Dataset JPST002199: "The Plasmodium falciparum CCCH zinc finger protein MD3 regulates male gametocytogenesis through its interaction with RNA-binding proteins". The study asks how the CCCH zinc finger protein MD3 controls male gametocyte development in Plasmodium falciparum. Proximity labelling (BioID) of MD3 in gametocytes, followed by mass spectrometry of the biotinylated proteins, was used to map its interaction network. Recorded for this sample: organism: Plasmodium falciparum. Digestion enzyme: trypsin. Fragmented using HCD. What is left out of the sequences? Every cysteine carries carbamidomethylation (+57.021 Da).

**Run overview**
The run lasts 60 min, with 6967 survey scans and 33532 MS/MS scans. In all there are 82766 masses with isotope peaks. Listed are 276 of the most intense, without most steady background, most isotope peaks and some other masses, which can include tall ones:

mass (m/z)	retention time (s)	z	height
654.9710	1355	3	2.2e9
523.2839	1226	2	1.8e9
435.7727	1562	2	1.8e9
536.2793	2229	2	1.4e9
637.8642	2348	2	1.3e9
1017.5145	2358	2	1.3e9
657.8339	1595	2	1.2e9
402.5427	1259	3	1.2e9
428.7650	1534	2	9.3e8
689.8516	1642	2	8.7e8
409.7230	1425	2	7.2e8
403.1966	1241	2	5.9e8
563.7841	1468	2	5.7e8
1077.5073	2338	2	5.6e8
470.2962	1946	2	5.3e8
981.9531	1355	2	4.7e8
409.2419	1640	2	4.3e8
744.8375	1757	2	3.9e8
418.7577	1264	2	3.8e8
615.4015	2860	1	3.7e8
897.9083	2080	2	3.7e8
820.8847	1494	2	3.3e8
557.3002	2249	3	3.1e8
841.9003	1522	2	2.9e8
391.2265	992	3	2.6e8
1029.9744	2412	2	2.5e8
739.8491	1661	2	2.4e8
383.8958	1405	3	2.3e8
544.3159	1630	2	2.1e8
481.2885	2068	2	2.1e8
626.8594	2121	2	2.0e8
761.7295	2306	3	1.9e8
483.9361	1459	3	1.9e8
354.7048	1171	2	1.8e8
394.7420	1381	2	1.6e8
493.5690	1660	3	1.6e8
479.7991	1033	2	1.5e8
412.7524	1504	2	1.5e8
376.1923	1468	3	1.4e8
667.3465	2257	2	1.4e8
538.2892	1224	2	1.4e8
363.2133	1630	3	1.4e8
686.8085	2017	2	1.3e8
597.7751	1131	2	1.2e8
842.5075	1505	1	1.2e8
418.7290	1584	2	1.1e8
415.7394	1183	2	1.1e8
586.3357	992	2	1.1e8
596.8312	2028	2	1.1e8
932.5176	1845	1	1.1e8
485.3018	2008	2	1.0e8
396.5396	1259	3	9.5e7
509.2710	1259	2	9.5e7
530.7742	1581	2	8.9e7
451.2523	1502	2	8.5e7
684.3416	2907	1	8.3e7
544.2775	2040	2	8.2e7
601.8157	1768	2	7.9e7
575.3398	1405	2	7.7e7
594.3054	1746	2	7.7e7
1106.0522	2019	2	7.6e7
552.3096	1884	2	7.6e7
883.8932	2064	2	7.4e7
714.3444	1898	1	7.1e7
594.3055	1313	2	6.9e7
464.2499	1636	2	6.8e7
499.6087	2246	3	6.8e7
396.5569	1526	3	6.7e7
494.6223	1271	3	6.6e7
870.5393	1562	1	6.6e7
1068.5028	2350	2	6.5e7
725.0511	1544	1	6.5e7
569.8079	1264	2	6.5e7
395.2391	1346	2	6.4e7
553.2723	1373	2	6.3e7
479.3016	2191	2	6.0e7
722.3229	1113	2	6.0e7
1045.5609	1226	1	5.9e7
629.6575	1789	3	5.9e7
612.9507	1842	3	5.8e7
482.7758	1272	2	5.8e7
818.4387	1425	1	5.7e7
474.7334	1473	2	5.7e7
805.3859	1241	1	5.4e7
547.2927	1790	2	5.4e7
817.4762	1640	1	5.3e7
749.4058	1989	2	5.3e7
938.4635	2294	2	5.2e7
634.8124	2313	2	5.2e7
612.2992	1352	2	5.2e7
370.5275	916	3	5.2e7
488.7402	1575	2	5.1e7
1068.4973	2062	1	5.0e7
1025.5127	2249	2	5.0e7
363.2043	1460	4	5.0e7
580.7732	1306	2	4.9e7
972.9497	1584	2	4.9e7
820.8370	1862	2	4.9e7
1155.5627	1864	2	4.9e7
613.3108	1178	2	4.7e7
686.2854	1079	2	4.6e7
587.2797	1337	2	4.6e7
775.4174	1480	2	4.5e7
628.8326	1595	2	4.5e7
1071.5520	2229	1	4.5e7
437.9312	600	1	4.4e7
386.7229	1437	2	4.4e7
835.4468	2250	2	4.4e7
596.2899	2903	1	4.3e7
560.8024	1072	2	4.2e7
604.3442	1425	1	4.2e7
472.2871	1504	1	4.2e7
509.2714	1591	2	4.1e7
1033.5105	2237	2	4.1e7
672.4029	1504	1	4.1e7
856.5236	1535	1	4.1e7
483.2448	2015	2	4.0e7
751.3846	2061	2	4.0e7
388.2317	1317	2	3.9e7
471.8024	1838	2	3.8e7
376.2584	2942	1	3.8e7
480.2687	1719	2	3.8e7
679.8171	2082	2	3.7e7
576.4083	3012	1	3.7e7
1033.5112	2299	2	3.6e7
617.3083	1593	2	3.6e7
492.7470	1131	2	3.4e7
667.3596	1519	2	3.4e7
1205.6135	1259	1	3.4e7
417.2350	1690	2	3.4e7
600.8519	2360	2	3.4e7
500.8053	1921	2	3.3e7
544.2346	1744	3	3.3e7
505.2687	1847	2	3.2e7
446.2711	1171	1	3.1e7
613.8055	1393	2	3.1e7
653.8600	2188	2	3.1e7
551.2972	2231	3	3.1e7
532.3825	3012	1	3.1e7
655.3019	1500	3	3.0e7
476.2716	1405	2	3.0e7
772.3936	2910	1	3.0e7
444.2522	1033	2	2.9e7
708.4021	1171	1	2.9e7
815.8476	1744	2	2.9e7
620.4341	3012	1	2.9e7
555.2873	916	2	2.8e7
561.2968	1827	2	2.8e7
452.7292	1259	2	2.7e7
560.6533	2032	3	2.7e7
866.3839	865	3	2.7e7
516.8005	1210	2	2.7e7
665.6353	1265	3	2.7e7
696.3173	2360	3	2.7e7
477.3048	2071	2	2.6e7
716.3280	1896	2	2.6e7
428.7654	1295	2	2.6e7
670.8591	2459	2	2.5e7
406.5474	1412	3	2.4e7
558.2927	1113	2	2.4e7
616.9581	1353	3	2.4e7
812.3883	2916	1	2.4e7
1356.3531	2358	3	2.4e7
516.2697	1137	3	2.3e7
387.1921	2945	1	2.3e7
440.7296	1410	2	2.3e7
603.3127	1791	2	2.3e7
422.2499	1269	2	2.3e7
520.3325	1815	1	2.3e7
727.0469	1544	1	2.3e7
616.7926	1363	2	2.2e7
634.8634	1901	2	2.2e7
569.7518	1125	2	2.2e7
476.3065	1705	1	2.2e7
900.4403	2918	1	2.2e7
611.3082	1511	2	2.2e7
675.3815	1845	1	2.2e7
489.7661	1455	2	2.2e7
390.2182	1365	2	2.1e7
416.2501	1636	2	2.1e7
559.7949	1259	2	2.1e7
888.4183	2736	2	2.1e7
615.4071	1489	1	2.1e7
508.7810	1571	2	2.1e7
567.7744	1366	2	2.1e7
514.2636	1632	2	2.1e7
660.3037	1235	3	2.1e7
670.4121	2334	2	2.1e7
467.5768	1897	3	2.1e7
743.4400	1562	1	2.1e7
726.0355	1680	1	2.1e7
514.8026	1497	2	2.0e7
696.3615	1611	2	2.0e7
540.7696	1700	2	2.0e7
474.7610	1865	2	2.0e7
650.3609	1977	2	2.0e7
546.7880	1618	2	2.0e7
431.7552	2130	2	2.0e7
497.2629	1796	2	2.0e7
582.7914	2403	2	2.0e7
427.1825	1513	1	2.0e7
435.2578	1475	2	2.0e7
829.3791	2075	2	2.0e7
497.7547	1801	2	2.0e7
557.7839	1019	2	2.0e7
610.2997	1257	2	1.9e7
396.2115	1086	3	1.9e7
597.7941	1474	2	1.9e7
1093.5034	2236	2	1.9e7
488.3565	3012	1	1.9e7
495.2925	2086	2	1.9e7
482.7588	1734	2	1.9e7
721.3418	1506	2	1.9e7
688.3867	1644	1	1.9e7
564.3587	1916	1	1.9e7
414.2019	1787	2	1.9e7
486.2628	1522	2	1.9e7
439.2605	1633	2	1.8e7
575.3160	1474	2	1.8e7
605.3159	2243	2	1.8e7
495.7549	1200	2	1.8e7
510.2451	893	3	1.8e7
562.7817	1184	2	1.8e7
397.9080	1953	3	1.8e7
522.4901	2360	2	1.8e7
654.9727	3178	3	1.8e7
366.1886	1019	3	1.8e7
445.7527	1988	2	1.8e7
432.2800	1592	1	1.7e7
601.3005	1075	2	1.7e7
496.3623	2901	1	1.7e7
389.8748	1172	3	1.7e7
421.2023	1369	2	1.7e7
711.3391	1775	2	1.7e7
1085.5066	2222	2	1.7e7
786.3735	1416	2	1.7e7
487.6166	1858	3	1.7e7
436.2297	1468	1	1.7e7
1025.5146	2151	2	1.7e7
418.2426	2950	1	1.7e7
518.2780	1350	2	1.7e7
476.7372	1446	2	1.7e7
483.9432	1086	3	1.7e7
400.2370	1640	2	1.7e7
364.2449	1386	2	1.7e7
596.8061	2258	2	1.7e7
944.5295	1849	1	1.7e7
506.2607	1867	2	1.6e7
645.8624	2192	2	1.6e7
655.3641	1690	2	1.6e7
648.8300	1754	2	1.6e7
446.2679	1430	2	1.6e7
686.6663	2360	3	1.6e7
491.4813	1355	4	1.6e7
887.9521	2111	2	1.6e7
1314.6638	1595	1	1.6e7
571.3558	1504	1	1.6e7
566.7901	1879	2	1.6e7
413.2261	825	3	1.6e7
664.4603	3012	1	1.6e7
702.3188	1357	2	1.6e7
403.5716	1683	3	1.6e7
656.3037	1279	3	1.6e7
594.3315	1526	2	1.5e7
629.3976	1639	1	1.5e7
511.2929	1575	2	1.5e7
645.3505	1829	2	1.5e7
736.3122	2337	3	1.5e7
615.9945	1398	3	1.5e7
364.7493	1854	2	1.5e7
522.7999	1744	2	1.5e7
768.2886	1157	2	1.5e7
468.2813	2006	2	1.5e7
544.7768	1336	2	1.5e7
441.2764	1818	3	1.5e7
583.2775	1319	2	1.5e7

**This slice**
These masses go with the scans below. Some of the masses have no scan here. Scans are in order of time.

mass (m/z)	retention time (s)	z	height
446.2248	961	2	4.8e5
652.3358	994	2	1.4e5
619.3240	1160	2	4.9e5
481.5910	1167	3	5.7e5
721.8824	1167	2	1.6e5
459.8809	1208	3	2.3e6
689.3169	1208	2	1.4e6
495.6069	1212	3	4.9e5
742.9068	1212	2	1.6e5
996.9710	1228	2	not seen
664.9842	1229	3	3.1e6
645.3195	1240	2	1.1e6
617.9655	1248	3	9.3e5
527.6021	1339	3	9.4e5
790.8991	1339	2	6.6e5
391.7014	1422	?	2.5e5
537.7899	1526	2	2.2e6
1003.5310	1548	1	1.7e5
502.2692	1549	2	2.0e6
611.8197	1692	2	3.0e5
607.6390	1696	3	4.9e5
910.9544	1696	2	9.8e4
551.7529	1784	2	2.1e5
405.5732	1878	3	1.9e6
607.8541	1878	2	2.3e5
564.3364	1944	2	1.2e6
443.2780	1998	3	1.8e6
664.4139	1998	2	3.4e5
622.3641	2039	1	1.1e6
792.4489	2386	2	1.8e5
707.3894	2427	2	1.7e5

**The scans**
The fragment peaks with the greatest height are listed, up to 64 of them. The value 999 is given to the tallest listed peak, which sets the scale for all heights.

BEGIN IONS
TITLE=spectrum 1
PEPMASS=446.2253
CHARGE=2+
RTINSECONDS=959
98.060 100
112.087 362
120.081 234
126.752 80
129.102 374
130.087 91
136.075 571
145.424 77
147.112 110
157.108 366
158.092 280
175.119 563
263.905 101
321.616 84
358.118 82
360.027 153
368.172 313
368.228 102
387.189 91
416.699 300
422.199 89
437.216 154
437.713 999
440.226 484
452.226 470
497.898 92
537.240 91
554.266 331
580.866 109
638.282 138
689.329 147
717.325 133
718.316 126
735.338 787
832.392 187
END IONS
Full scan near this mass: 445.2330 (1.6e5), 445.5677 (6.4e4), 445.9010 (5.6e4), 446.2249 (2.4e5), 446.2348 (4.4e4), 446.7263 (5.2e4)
Suggested sequence: RPADNYR
Confidence: 0.98
Interpreted peaks: [(175.119, "y1"), (452.226, "y3"), (638.282, "y5"), (735.338, "y6"), (368.172, "y6^2"), (440.226, "b4"), (554.266, "b5"), (717.325, "b6"), (157.108, "y1-H2O"), (158.092, "y1-NH3"), (718.316, "y6-NH3"), (537.240, "b5-NH3"), (689.329, "a6"), (437.216, "prec-H2O^2"), (437.713, "prec-NH3^2"), (112.087, "R-NH3 immonium"), (136.075, "Y immonium")]

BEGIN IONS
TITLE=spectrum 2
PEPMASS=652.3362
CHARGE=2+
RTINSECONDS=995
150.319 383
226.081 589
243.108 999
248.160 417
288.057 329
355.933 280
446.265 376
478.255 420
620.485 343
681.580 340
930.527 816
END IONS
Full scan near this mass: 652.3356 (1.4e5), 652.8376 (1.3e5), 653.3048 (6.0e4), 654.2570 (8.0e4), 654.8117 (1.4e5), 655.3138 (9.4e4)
Suggested sequence: NQMPNKITETK
Confidence: 0.90
Interpreted peaks: [(248.160, "y2"), (478.255, "y4"), (930.527, "y8"), (243.108, "b2"), (226.081, "b2-NH3")]

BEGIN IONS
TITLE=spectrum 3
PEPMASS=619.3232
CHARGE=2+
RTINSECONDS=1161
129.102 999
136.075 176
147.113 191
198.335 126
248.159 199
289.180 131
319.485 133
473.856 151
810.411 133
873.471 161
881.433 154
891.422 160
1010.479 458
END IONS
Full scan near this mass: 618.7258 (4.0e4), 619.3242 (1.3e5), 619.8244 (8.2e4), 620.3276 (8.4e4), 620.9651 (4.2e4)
Suggested sequence: KVEAFDSNVTK
Confidence: 0.99
Interpreted peaks: [(147.113, "y1"), (248.159, "y2"), (810.411, "y7"), (881.433, "y8"), (1010.479, "y9"), (891.422, "b8"), (129.102, "y1-H2O")]

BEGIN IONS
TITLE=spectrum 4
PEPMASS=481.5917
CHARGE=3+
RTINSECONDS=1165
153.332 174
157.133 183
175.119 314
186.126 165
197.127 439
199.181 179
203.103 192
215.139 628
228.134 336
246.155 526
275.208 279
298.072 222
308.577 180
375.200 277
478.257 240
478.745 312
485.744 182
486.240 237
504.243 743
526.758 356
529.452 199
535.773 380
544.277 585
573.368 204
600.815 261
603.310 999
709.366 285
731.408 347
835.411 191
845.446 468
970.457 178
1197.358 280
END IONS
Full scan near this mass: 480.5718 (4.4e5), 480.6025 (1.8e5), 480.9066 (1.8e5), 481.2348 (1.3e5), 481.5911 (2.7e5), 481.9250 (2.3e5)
Suggested sequence: ELINQNKVEEAR
Confidence: 0.99
Interpreted peaks: [(175.119, "y1"), (246.155, "y2"), (375.200, "y3"), (504.243, "y4"), (603.310, "y5"), (731.408, "y6"), (845.446, "y7"), (544.277, "y9^2"), (600.815, "y10^2"), (478.257, "y8-H2O^2"), (478.745, "y8-NH3^2"), (215.139, "a2"), (228.134, "IN internal")]

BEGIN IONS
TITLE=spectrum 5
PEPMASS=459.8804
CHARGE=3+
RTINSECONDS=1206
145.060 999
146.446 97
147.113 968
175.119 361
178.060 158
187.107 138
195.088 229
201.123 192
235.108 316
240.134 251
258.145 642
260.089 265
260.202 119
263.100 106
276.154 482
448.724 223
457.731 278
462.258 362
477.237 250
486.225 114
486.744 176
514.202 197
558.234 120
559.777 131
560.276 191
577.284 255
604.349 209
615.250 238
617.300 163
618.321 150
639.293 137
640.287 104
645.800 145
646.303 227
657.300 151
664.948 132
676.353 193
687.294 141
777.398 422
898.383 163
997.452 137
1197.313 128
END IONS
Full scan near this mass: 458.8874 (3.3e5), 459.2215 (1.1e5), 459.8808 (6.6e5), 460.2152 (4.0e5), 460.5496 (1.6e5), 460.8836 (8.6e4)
Suggested sequence: SGDFGHTVDSVEK
Confidence: 0.99
Interpreted peaks: [(147.113, "y1"), (276.154, "y2"), (462.258, "y4"), (577.284, "y5"), (676.353, "y6"), (777.398, "y7"), (457.731, "y8^2"), (559.777, "y10^2"), (617.300, "y11^2"), (645.800, "y12^2"), (145.060, "b2"), (260.089, "b3"), (258.145, "y2-H2O"), (448.724, "y8-H2O^2"), (477.237, "y9-H2O^2"), (898.383, "b9-H2O"), (187.107, "SV internal"), (195.088, "GH internal"), (201.123, "TV internal"), (235.108, "DF-CO internal"), (263.100, "DF internal"), (646.303, "y12^2+i")]

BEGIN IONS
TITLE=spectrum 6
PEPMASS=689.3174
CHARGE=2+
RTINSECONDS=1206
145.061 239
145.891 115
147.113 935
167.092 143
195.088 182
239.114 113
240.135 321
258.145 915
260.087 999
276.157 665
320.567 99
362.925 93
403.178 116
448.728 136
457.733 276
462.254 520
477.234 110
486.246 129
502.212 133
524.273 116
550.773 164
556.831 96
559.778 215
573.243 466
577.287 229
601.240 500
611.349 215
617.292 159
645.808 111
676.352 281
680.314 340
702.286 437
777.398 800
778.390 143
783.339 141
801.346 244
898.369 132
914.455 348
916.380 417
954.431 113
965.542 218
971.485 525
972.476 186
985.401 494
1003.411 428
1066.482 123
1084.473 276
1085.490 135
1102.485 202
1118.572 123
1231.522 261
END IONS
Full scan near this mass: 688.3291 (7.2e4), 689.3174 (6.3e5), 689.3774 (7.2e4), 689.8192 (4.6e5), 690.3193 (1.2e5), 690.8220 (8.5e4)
The same neutral mass as scan 5, at another charge and at about the same time. The peaks in common include that scan's y4, y5, y6, y7, y8^2, y10^2, y11^2 and y12^2.
Suggested sequence: SGDFGHTVDSVEK
Confidence: 0.99
Interpreted peaks: [(147.113, "y1"), (276.157, "y2"), (462.254, "y4"), (577.287, "y5"), (676.352, "y6"), (777.398, "y7"), (914.455, "y8"), (457.733, "y8^2"), (971.485, "y9"), (486.246, "y9^2"), (559.778, "y10^2"), (617.292, "y11^2"), (645.808, "y12^2"), (145.061, "b2"), (260.087, "b3"), (601.240, "b6"), (702.286, "b7"), (801.346, "b8"), (916.380, "b9"), (1003.411, "b10"), (502.212, "b10^2"), (1102.485, "b11"), (1231.522, "b12"), (258.145, "y2-H2O"), (448.728, "y8-H2O^2"), (477.234, "y9-H2O^2"), (550.773, "y10-H2O^2"), (783.339, "b8-H2O"), (898.369, "b9-H2O"), (985.401, "b10-H2O"), (1084.473, "b11-H2O"), (573.243, "a6"), (680.314, "prec-H2O^2"), (167.092, "GH-CO internal"), (195.088, "GH internal"), (239.114, "HT internal")]

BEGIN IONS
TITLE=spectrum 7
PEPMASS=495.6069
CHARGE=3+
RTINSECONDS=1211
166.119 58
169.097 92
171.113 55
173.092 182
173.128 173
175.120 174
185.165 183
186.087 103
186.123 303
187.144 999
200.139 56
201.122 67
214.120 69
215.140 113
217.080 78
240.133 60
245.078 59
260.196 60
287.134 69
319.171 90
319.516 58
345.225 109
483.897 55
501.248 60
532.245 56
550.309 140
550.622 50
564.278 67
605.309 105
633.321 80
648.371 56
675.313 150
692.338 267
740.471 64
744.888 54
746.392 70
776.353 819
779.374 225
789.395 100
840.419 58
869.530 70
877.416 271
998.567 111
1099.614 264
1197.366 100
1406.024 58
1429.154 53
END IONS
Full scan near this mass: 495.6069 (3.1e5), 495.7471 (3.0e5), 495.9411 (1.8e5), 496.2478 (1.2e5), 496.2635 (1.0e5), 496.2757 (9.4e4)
Suggested sequence: TANVTEENRPIIK
Confidence: 0.99
Interpreted peaks: [(260.196, "y2"), (187.144, "y3^2"), (740.471, "y6"), (869.530, "y7"), (998.567, "y8"), (1099.614, "y9"), (550.309, "y9^2"), (173.092, "b2"), (287.134, "b3")]

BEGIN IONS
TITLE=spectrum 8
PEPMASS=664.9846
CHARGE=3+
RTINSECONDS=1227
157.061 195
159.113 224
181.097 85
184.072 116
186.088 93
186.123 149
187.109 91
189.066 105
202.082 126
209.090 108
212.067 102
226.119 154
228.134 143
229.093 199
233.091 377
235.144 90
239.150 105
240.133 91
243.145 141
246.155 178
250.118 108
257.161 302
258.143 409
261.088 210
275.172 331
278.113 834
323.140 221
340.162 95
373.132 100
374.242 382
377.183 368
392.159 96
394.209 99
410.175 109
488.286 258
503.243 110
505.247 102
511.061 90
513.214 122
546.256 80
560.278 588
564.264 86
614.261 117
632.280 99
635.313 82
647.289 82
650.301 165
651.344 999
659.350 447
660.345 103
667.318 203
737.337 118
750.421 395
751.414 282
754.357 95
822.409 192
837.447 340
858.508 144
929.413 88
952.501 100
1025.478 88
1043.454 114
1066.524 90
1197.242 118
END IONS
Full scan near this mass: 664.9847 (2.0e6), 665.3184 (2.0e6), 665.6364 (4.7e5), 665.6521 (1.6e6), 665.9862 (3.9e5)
Suggested sequence: YNNKFSSSNNSVYNVQK
Confidence: 0.99
Interpreted peaks: [(275.172, "y2"), (374.242, "y3"), (488.286, "y4"), (651.344, "y5"), (750.421, "y6"), (837.447, "y7"), (278.113, "b2"), (392.159, "b3"), (667.318, "b5"), (754.357, "b6"), (257.161, "y2-H2O"), (258.143, "y2-NH3"), (261.088, "b2-NH3"), (650.301, "b5-NH3"), (737.337, "b6-NH3"), (513.214, "b9-NH3^2"), (250.118, "a2"), (159.113, "SV-CO internal"), (184.072, "SN-H2O internal"), (187.109, "SV internal"), (202.082, "SN internal"), (228.134, "VQ internal"), (229.093, "NN internal"), (243.145, "NK internal"), (377.183, "VYN internal")]

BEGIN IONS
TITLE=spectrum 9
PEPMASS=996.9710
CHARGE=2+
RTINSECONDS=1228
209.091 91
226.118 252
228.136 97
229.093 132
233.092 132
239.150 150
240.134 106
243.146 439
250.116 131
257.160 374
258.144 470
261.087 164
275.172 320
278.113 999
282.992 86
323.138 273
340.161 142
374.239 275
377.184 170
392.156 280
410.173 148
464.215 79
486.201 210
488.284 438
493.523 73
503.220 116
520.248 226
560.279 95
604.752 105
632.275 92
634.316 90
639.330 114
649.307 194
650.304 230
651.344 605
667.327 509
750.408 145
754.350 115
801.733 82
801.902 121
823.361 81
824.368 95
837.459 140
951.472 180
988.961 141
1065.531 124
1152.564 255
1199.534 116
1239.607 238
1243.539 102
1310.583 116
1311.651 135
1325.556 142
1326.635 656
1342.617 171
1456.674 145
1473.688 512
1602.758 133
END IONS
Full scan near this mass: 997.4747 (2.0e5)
The same neutral mass as scan 8, in a different charge state and at about the same time. Shared peaks include scan 8's b5, b6, y2, y3, y4, y5, y6 and y7.
Suggested sequence: YNNKFSSSNNSVYNVQK
Confidence: 0.99
Interpreted peaks: [(275.172, "y2"), (374.239, "y3"), (488.284, "y4"), (651.344, "y5"), (750.408, "y6"), (837.459, "y7"), (951.472, "y8"), (1065.531, "y9"), (1152.564, "y10"), (1239.607, "y11"), (1326.635, "y12"), (1473.688, "y13"), (278.113, "b2"), (392.156, "b3"), (520.248, "b4"), (667.327, "b5"), (754.350, "b6"), (1243.539, "b11"), (1342.617, "b12"), (257.160, "y2-H2O"), (258.144, "y2-NH3"), (634.316, "y5-NH3"), (1456.674, "y13-NH3"), (261.087, "b2-NH3"), (503.220, "b4-NH3"), (649.307, "b5-H2O"), (650.304, "b5-NH3"), (823.361, "b7-H2O"), (824.368, "b7-NH3"), (1325.556, "b12-NH3"), (250.116, "a2"), (228.136, "VQ internal"), (229.093, "NN internal"), (243.146, "NK internal"), (377.184, "VYN internal"), (464.215, "NSVY internal")]

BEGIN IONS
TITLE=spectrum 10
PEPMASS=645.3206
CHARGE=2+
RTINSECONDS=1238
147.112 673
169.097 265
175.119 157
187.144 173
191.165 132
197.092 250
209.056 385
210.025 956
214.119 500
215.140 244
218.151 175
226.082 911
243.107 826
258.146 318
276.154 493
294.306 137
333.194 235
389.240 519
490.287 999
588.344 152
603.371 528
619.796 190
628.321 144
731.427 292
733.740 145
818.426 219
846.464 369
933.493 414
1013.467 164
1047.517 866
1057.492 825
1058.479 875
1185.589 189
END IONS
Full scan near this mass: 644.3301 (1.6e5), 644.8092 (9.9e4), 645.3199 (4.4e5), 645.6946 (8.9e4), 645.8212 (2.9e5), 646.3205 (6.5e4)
Suggested sequence: NQNSDQITLEK
Confidence: 0.99
Interpreted peaks: [(147.112, "y1"), (276.154, "y2"), (389.240, "y3"), (490.287, "y4"), (603.371, "y5"), (731.427, "y6"), (846.464, "y7"), (933.493, "y8"), (1047.517, "y9"), (243.107, "b2"), (258.146, "y2-H2O"), (226.082, "b2-NH3"), (187.144, "IT-CO internal"), (215.140, "IT internal")]

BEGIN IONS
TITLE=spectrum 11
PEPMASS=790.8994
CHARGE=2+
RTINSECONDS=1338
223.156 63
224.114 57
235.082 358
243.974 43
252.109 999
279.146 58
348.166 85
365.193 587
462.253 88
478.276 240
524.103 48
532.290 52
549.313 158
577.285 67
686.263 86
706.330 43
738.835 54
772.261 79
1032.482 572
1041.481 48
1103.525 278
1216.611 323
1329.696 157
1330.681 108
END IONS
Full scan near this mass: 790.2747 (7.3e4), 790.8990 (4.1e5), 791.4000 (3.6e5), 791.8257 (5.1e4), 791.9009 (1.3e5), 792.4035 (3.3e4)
Suggested sequence: NHILAPTQEDDSIK
Confidence: 0.99
Interpreted peaks: [(462.253, "y4"), (577.285, "y5"), (706.330, "y6"), (1032.482, "y9"), (1103.525, "y10"), (1216.611, "y11"), (1329.696, "y12"), (252.109, "b2"), (365.193, "b3"), (478.276, "b4"), (549.313, "b5"), (235.082, "b2-NH3"), (348.166, "b3-NH3"), (532.290, "b5-NH3"), (224.114, "a2"), (686.263, "PTQEDD internal")]

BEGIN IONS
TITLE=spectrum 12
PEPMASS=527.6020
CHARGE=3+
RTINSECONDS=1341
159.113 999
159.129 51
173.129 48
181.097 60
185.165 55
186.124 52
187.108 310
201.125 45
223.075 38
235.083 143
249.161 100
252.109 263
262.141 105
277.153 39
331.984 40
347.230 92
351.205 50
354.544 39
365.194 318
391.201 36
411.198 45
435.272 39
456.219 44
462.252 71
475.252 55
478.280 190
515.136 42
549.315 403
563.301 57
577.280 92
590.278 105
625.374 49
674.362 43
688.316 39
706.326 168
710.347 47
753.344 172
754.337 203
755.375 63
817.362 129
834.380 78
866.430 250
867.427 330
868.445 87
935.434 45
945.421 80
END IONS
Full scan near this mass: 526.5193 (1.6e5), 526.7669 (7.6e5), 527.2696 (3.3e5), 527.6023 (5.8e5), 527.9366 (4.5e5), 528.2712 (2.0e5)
The same neutral mass as scan 11, at another charge and at about the same time. The peaks in common include scan 11's b2, b3, b4, b5, y4, y5 and y6.
Suggested sequence: NHILAPTQEDDSIK
Confidence: 0.99
Interpreted peaks: [(347.230, "y3"), (462.252, "y4"), (577.280, "y5"), (706.326, "y6"), (834.380, "y7"), (935.434, "y8"), (252.109, "b2"), (365.194, "b3"), (478.280, "b4"), (549.315, "b5"), (688.316, "y6-H2O"), (817.362, "y7-NH3"), (235.083, "b2-NH3"), (435.272, "HILA internal")]

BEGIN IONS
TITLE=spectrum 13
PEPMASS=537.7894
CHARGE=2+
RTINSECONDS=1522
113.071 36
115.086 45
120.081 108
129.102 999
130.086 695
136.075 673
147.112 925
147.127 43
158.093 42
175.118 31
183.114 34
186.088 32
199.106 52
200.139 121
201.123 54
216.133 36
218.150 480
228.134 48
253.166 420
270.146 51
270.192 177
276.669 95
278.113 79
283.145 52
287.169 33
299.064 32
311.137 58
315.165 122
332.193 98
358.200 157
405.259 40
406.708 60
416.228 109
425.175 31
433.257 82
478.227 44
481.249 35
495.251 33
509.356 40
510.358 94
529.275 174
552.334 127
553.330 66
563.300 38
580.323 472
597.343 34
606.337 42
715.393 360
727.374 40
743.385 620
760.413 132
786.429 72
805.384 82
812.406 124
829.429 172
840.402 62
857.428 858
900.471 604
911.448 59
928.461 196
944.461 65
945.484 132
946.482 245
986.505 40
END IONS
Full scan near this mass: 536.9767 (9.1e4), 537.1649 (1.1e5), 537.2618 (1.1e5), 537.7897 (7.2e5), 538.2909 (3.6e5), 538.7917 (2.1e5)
Suggested sequence: IRYFYNAK
Confidence: 0.99
Interpreted peaks: [(147.112, "y1"), (218.150, "y2"), (332.193, "y3"), (495.251, "y4"), (805.384, "y6"), (481.249, "y7^2"), (270.192, "b2"), (433.257, "b3"), (580.323, "b4"), (743.385, "b5"), (857.428, "b6"), (928.461, "b7"), (129.102, "y1-H2O"), (130.086, "y1-NH3"), (200.139, "y2-H2O"), (201.123, "y2-NH3"), (315.165, "y3-NH3"), (478.227, "y4-NH3"), (944.461, "y7-NH3"), (253.166, "b2-NH3"), (416.228, "b3-NH3"), (563.300, "b4-NH3"), (840.402, "b6-NH3"), (911.448, "b7-NH3"), (405.259, "a3"), (715.393, "a5"), (829.429, "a6"), (900.471, "a7"), (529.275, "prec-NH3^2"), (158.093, "NA-CO internal"), (186.088, "NA internal"), (278.113, "YN internal"), (283.145, "YF-CO internal"), (311.137, "YF internal"), (120.081, "F immonium"), (136.075, "Y immonium")]

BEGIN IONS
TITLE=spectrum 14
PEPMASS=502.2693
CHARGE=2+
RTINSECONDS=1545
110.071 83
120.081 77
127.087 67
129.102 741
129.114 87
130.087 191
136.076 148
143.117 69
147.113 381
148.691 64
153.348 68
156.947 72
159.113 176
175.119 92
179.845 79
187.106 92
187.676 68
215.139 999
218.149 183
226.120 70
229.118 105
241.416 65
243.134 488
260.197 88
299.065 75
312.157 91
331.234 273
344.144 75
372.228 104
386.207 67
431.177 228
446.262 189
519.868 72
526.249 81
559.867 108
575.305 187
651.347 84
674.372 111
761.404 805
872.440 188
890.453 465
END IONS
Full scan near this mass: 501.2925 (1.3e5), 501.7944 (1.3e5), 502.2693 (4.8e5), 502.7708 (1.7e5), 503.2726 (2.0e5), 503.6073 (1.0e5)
Suggested sequence: IESVEDLAK
Confidence: 0.99
Interpreted peaks: [(147.113, "y1"), (218.149, "y2"), (331.234, "y3"), (446.262, "y4"), (575.305, "y5"), (674.372, "y6"), (761.404, "y7"), (890.453, "y8"), (243.134, "b2"), (129.102, "y1-H2O"), (130.087, "y1-NH3"), (872.440, "y8-H2O"), (312.157, "b3-H2O"), (215.139, "a2"), (159.113, "SV-CO internal"), (187.106, "SV internal"), (229.118, "VE internal"), (344.144, "VED internal"), (431.177, "SVED internal")]

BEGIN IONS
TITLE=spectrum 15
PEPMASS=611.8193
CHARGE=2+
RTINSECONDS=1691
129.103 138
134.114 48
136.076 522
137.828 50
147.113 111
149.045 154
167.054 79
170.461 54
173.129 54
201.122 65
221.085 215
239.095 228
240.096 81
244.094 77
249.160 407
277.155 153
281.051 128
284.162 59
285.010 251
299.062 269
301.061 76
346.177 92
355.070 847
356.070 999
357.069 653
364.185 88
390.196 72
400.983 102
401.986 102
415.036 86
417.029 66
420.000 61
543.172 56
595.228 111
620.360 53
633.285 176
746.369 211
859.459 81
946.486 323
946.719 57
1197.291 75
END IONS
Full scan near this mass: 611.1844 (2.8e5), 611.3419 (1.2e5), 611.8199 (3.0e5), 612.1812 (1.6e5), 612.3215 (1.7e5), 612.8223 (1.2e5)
Suggested sequence: LYSLINENEK
Confidence: 0.99
Interpreted peaks: [(147.113, "y1"), (390.196, "y3"), (633.285, "y5"), (746.369, "y6"), (859.459, "y7"), (946.486, "y8"), (277.155, "b2"), (364.185, "b3"), (129.103, "y1-H2O"), (346.177, "b3-H2O"), (249.160, "a2"), (136.076, "Y immonium")]

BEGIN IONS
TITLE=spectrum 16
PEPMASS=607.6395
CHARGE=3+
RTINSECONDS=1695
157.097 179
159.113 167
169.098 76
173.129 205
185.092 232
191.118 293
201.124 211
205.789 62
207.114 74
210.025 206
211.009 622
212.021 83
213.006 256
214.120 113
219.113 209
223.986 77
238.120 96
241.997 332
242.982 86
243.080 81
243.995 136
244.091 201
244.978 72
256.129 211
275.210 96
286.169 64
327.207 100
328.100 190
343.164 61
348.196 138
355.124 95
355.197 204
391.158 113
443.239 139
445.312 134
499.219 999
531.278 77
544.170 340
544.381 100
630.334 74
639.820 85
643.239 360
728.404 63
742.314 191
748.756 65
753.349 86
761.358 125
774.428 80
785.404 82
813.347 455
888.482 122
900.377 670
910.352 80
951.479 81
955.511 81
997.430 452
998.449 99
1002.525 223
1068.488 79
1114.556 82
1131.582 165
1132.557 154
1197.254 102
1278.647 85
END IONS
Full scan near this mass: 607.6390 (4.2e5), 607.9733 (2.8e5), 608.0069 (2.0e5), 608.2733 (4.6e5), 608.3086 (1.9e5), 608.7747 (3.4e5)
Suggested sequence: LSVNEFENNDDVGLKK
Confidence: 0.99
Interpreted peaks: [(275.210, "y2"), (445.312, "y4"), (544.381, "y5"), (774.428, "y7"), (888.482, "y8"), (1002.525, "y9"), (1131.582, "y10"), (1278.647, "y11"), (639.820, "y11^2"), (761.358, "y13^2"), (201.124, "b2"), (1114.556, "y10-NH3"), (173.129, "a2")]

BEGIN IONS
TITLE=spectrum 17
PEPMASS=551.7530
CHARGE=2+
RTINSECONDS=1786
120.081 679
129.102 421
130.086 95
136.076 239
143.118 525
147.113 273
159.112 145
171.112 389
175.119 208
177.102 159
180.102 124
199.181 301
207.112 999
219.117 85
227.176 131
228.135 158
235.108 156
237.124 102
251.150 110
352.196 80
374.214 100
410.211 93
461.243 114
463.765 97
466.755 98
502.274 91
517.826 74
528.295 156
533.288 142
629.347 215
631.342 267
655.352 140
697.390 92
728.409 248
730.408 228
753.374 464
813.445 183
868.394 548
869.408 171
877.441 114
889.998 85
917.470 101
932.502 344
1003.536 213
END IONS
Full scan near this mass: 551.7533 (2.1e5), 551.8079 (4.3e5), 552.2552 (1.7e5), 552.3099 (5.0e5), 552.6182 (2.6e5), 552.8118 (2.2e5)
Suggested sequence: SFDGYMNIR
Confidence: 0.95
Interpreted peaks: [(175.119, "y1"), (533.288, "y4"), (753.374, "y6"), (868.394, "y7"), (235.108, "b2"), (207.112, "a2"), (120.081, "F immonium"), (136.076, "Y immonium")]
Probably mixed in: VAGFVTHLMK (2+, m/z 551.81): y1 147.113, b2 171.112, b3 228.135, y4 528.295, y5 629.347, y6 728.409, y8 932.502, y9 1003.536

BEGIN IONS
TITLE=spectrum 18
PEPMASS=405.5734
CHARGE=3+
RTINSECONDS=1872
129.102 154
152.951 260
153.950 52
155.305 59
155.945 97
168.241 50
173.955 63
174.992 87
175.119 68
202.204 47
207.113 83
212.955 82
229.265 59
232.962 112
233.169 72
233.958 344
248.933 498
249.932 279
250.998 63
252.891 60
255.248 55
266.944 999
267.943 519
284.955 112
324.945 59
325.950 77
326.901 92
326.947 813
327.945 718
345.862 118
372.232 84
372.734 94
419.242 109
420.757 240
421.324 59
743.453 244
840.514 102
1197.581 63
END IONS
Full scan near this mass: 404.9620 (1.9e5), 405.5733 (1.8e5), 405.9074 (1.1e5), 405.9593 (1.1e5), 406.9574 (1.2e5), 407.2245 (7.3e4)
Suggested sequence: IFNPPKVPFR
Confidence: 0.90
Interpreted peaks: [(175.119, "y1"), (419.242, "y3"), (743.453, "y6"), (372.232, "y6^2"), (840.514, "y7"), (420.757, "y7^2"), (233.169, "a2")]

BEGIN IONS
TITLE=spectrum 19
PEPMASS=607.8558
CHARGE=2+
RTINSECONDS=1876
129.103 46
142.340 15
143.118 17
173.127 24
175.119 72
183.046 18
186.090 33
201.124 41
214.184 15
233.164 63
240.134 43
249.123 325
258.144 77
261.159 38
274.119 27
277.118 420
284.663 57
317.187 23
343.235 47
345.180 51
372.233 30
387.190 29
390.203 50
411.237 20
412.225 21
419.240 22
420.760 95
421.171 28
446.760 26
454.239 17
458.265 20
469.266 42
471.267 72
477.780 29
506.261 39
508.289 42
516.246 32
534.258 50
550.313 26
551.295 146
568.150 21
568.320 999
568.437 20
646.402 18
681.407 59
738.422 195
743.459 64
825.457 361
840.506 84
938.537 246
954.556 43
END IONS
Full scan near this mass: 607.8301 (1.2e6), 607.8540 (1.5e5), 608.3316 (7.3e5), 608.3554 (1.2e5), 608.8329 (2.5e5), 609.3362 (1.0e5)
Same neutral mass as scan 18, at another charge and at about the same time. Shared peaks include that scan's y1, y3, y6, y6^2, y7 and y7^2.
Suggested sequence: IFNPPKVPFR
Confidence: 0.99
Interpreted peaks: [(175.119, "y1"), (419.240, "y3"), (646.402, "y5"), (743.459, "y6"), (372.233, "y6^2"), (840.506, "y7"), (420.760, "y7^2"), (954.556, "y8"), (477.780, "y8^2"), (261.159, "b2"), (469.266, "y8-NH3^2"), (454.239, "b4-H2O"), (551.295, "b5-H2O"), (233.164, "a2")]
Probably mixed in: FELSGIPPAQR (2+, m/z 607.83): b2 277.118, b3 390.203, y4 471.267, b5 534.258, y5 568.320, y6 681.407, y7 738.422, y8 825.457, y9 938.537

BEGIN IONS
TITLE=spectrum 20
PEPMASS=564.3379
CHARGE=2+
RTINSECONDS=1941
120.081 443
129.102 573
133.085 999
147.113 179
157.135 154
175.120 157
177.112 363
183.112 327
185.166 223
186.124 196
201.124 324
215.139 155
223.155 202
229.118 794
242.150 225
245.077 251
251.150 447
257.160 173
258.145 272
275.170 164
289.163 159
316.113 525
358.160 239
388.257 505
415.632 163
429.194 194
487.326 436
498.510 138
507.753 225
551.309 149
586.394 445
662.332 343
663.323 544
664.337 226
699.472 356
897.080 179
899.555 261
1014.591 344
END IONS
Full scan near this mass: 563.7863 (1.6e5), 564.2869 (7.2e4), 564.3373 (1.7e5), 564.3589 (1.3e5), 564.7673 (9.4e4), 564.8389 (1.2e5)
Suggested sequence: IDEALVVLQK
Confidence: 0.99
Interpreted peaks: [(147.113, "y1"), (275.170, "y2"), (388.257, "y3"), (487.326, "y4"), (586.394, "y5"), (699.472, "y6"), (899.555, "y8"), (1014.591, "y9"), (229.118, "b2"), (358.160, "b3"), (429.194, "b4"), (129.102, "y1-H2O"), (257.160, "y2-H2O"), (258.145, "y2-NH3"), (201.124, "a2"), (316.113, "DEA internal")]

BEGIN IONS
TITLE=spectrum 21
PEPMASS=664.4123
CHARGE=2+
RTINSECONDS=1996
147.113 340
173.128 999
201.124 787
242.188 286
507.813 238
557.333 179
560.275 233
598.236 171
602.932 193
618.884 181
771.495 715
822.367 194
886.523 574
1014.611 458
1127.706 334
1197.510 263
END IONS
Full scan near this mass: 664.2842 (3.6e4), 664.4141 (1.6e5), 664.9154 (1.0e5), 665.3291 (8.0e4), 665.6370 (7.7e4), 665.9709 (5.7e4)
Suggested sequence: TVIKDPISLTIK
Confidence: 0.90
Interpreted peaks: [(147.113, "y1"), (771.495, "y7"), (886.523, "y8"), (1014.611, "y9"), (507.813, "y9^2"), (1127.706, "y10"), (201.124, "b2"), (557.333, "b5"), (242.188, "y2-H2O"), (173.128, "a2")]

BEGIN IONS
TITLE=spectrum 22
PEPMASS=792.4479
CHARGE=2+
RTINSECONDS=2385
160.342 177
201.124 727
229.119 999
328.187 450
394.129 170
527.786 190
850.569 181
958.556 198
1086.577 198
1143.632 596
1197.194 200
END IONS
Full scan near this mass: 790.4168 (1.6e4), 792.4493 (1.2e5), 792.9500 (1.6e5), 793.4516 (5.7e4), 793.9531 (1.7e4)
Suggested sequence: DIVIGQEVIIEEVK
Confidence: 0.90
Interpreted peaks: [(958.556, "y8"), (1143.632, "y10"), (229.119, "b2"), (328.187, "b3"), (201.124, "a2")]

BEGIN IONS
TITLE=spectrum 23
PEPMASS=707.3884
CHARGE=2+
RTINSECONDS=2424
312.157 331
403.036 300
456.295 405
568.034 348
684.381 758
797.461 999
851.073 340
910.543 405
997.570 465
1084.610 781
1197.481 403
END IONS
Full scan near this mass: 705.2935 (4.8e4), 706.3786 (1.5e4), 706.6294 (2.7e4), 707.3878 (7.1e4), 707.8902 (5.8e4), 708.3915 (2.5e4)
Suggested sequence: DTISSLLNNPLAR
Confidence: 0.99
Interpreted peaks: [(456.295, "y4"), (684.381, "y6"), (797.461, "y7"), (910.543, "y8"), (997.570, "y9"), (1084.610, "y10"), (312.157, "b3-H2O")]

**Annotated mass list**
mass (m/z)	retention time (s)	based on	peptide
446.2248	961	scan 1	RPADNYR
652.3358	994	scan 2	NQMPNKITETK
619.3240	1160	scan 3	KVEAFDSNVTK
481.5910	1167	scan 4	ELINQNKVEEAR
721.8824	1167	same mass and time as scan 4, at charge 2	ELINQNKVEEAR
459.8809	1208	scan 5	SGDFGHTVDSVEK
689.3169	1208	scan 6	SGDFGHTVDSVEK
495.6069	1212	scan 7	TANVTEENRPIIK
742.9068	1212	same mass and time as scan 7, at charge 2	TANVTEENRPIIK
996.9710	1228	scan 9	YNNKFSSSNNSVYNVQK
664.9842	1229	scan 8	YNNKFSSSNNSVYNVQK
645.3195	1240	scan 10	NQNSDQITLEK
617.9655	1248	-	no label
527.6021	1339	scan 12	NHILAPTQEDDSIK
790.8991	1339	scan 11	NHILAPTQEDDSIK
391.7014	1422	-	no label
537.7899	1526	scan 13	IRYFYNAK
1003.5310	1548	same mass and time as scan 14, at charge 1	IESVEDLAK
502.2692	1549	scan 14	IESVEDLAK
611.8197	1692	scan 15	LYSLINENEK
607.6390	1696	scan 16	LSVNEFENNDDVGLKK
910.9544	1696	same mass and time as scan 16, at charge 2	LSVNEFENNDDVGLKK
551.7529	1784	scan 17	SFDGYMNIR
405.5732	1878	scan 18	IFNPPKVPFR
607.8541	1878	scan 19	IFNPPKVPFR
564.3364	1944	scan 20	IDEALVVLQK
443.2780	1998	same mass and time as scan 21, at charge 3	TVIKDPISLTIK
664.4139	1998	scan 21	TVIKDPISLTIK
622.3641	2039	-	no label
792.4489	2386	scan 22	DIVIGQEVIIEEVK
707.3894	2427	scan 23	DTISSLLNNPLAR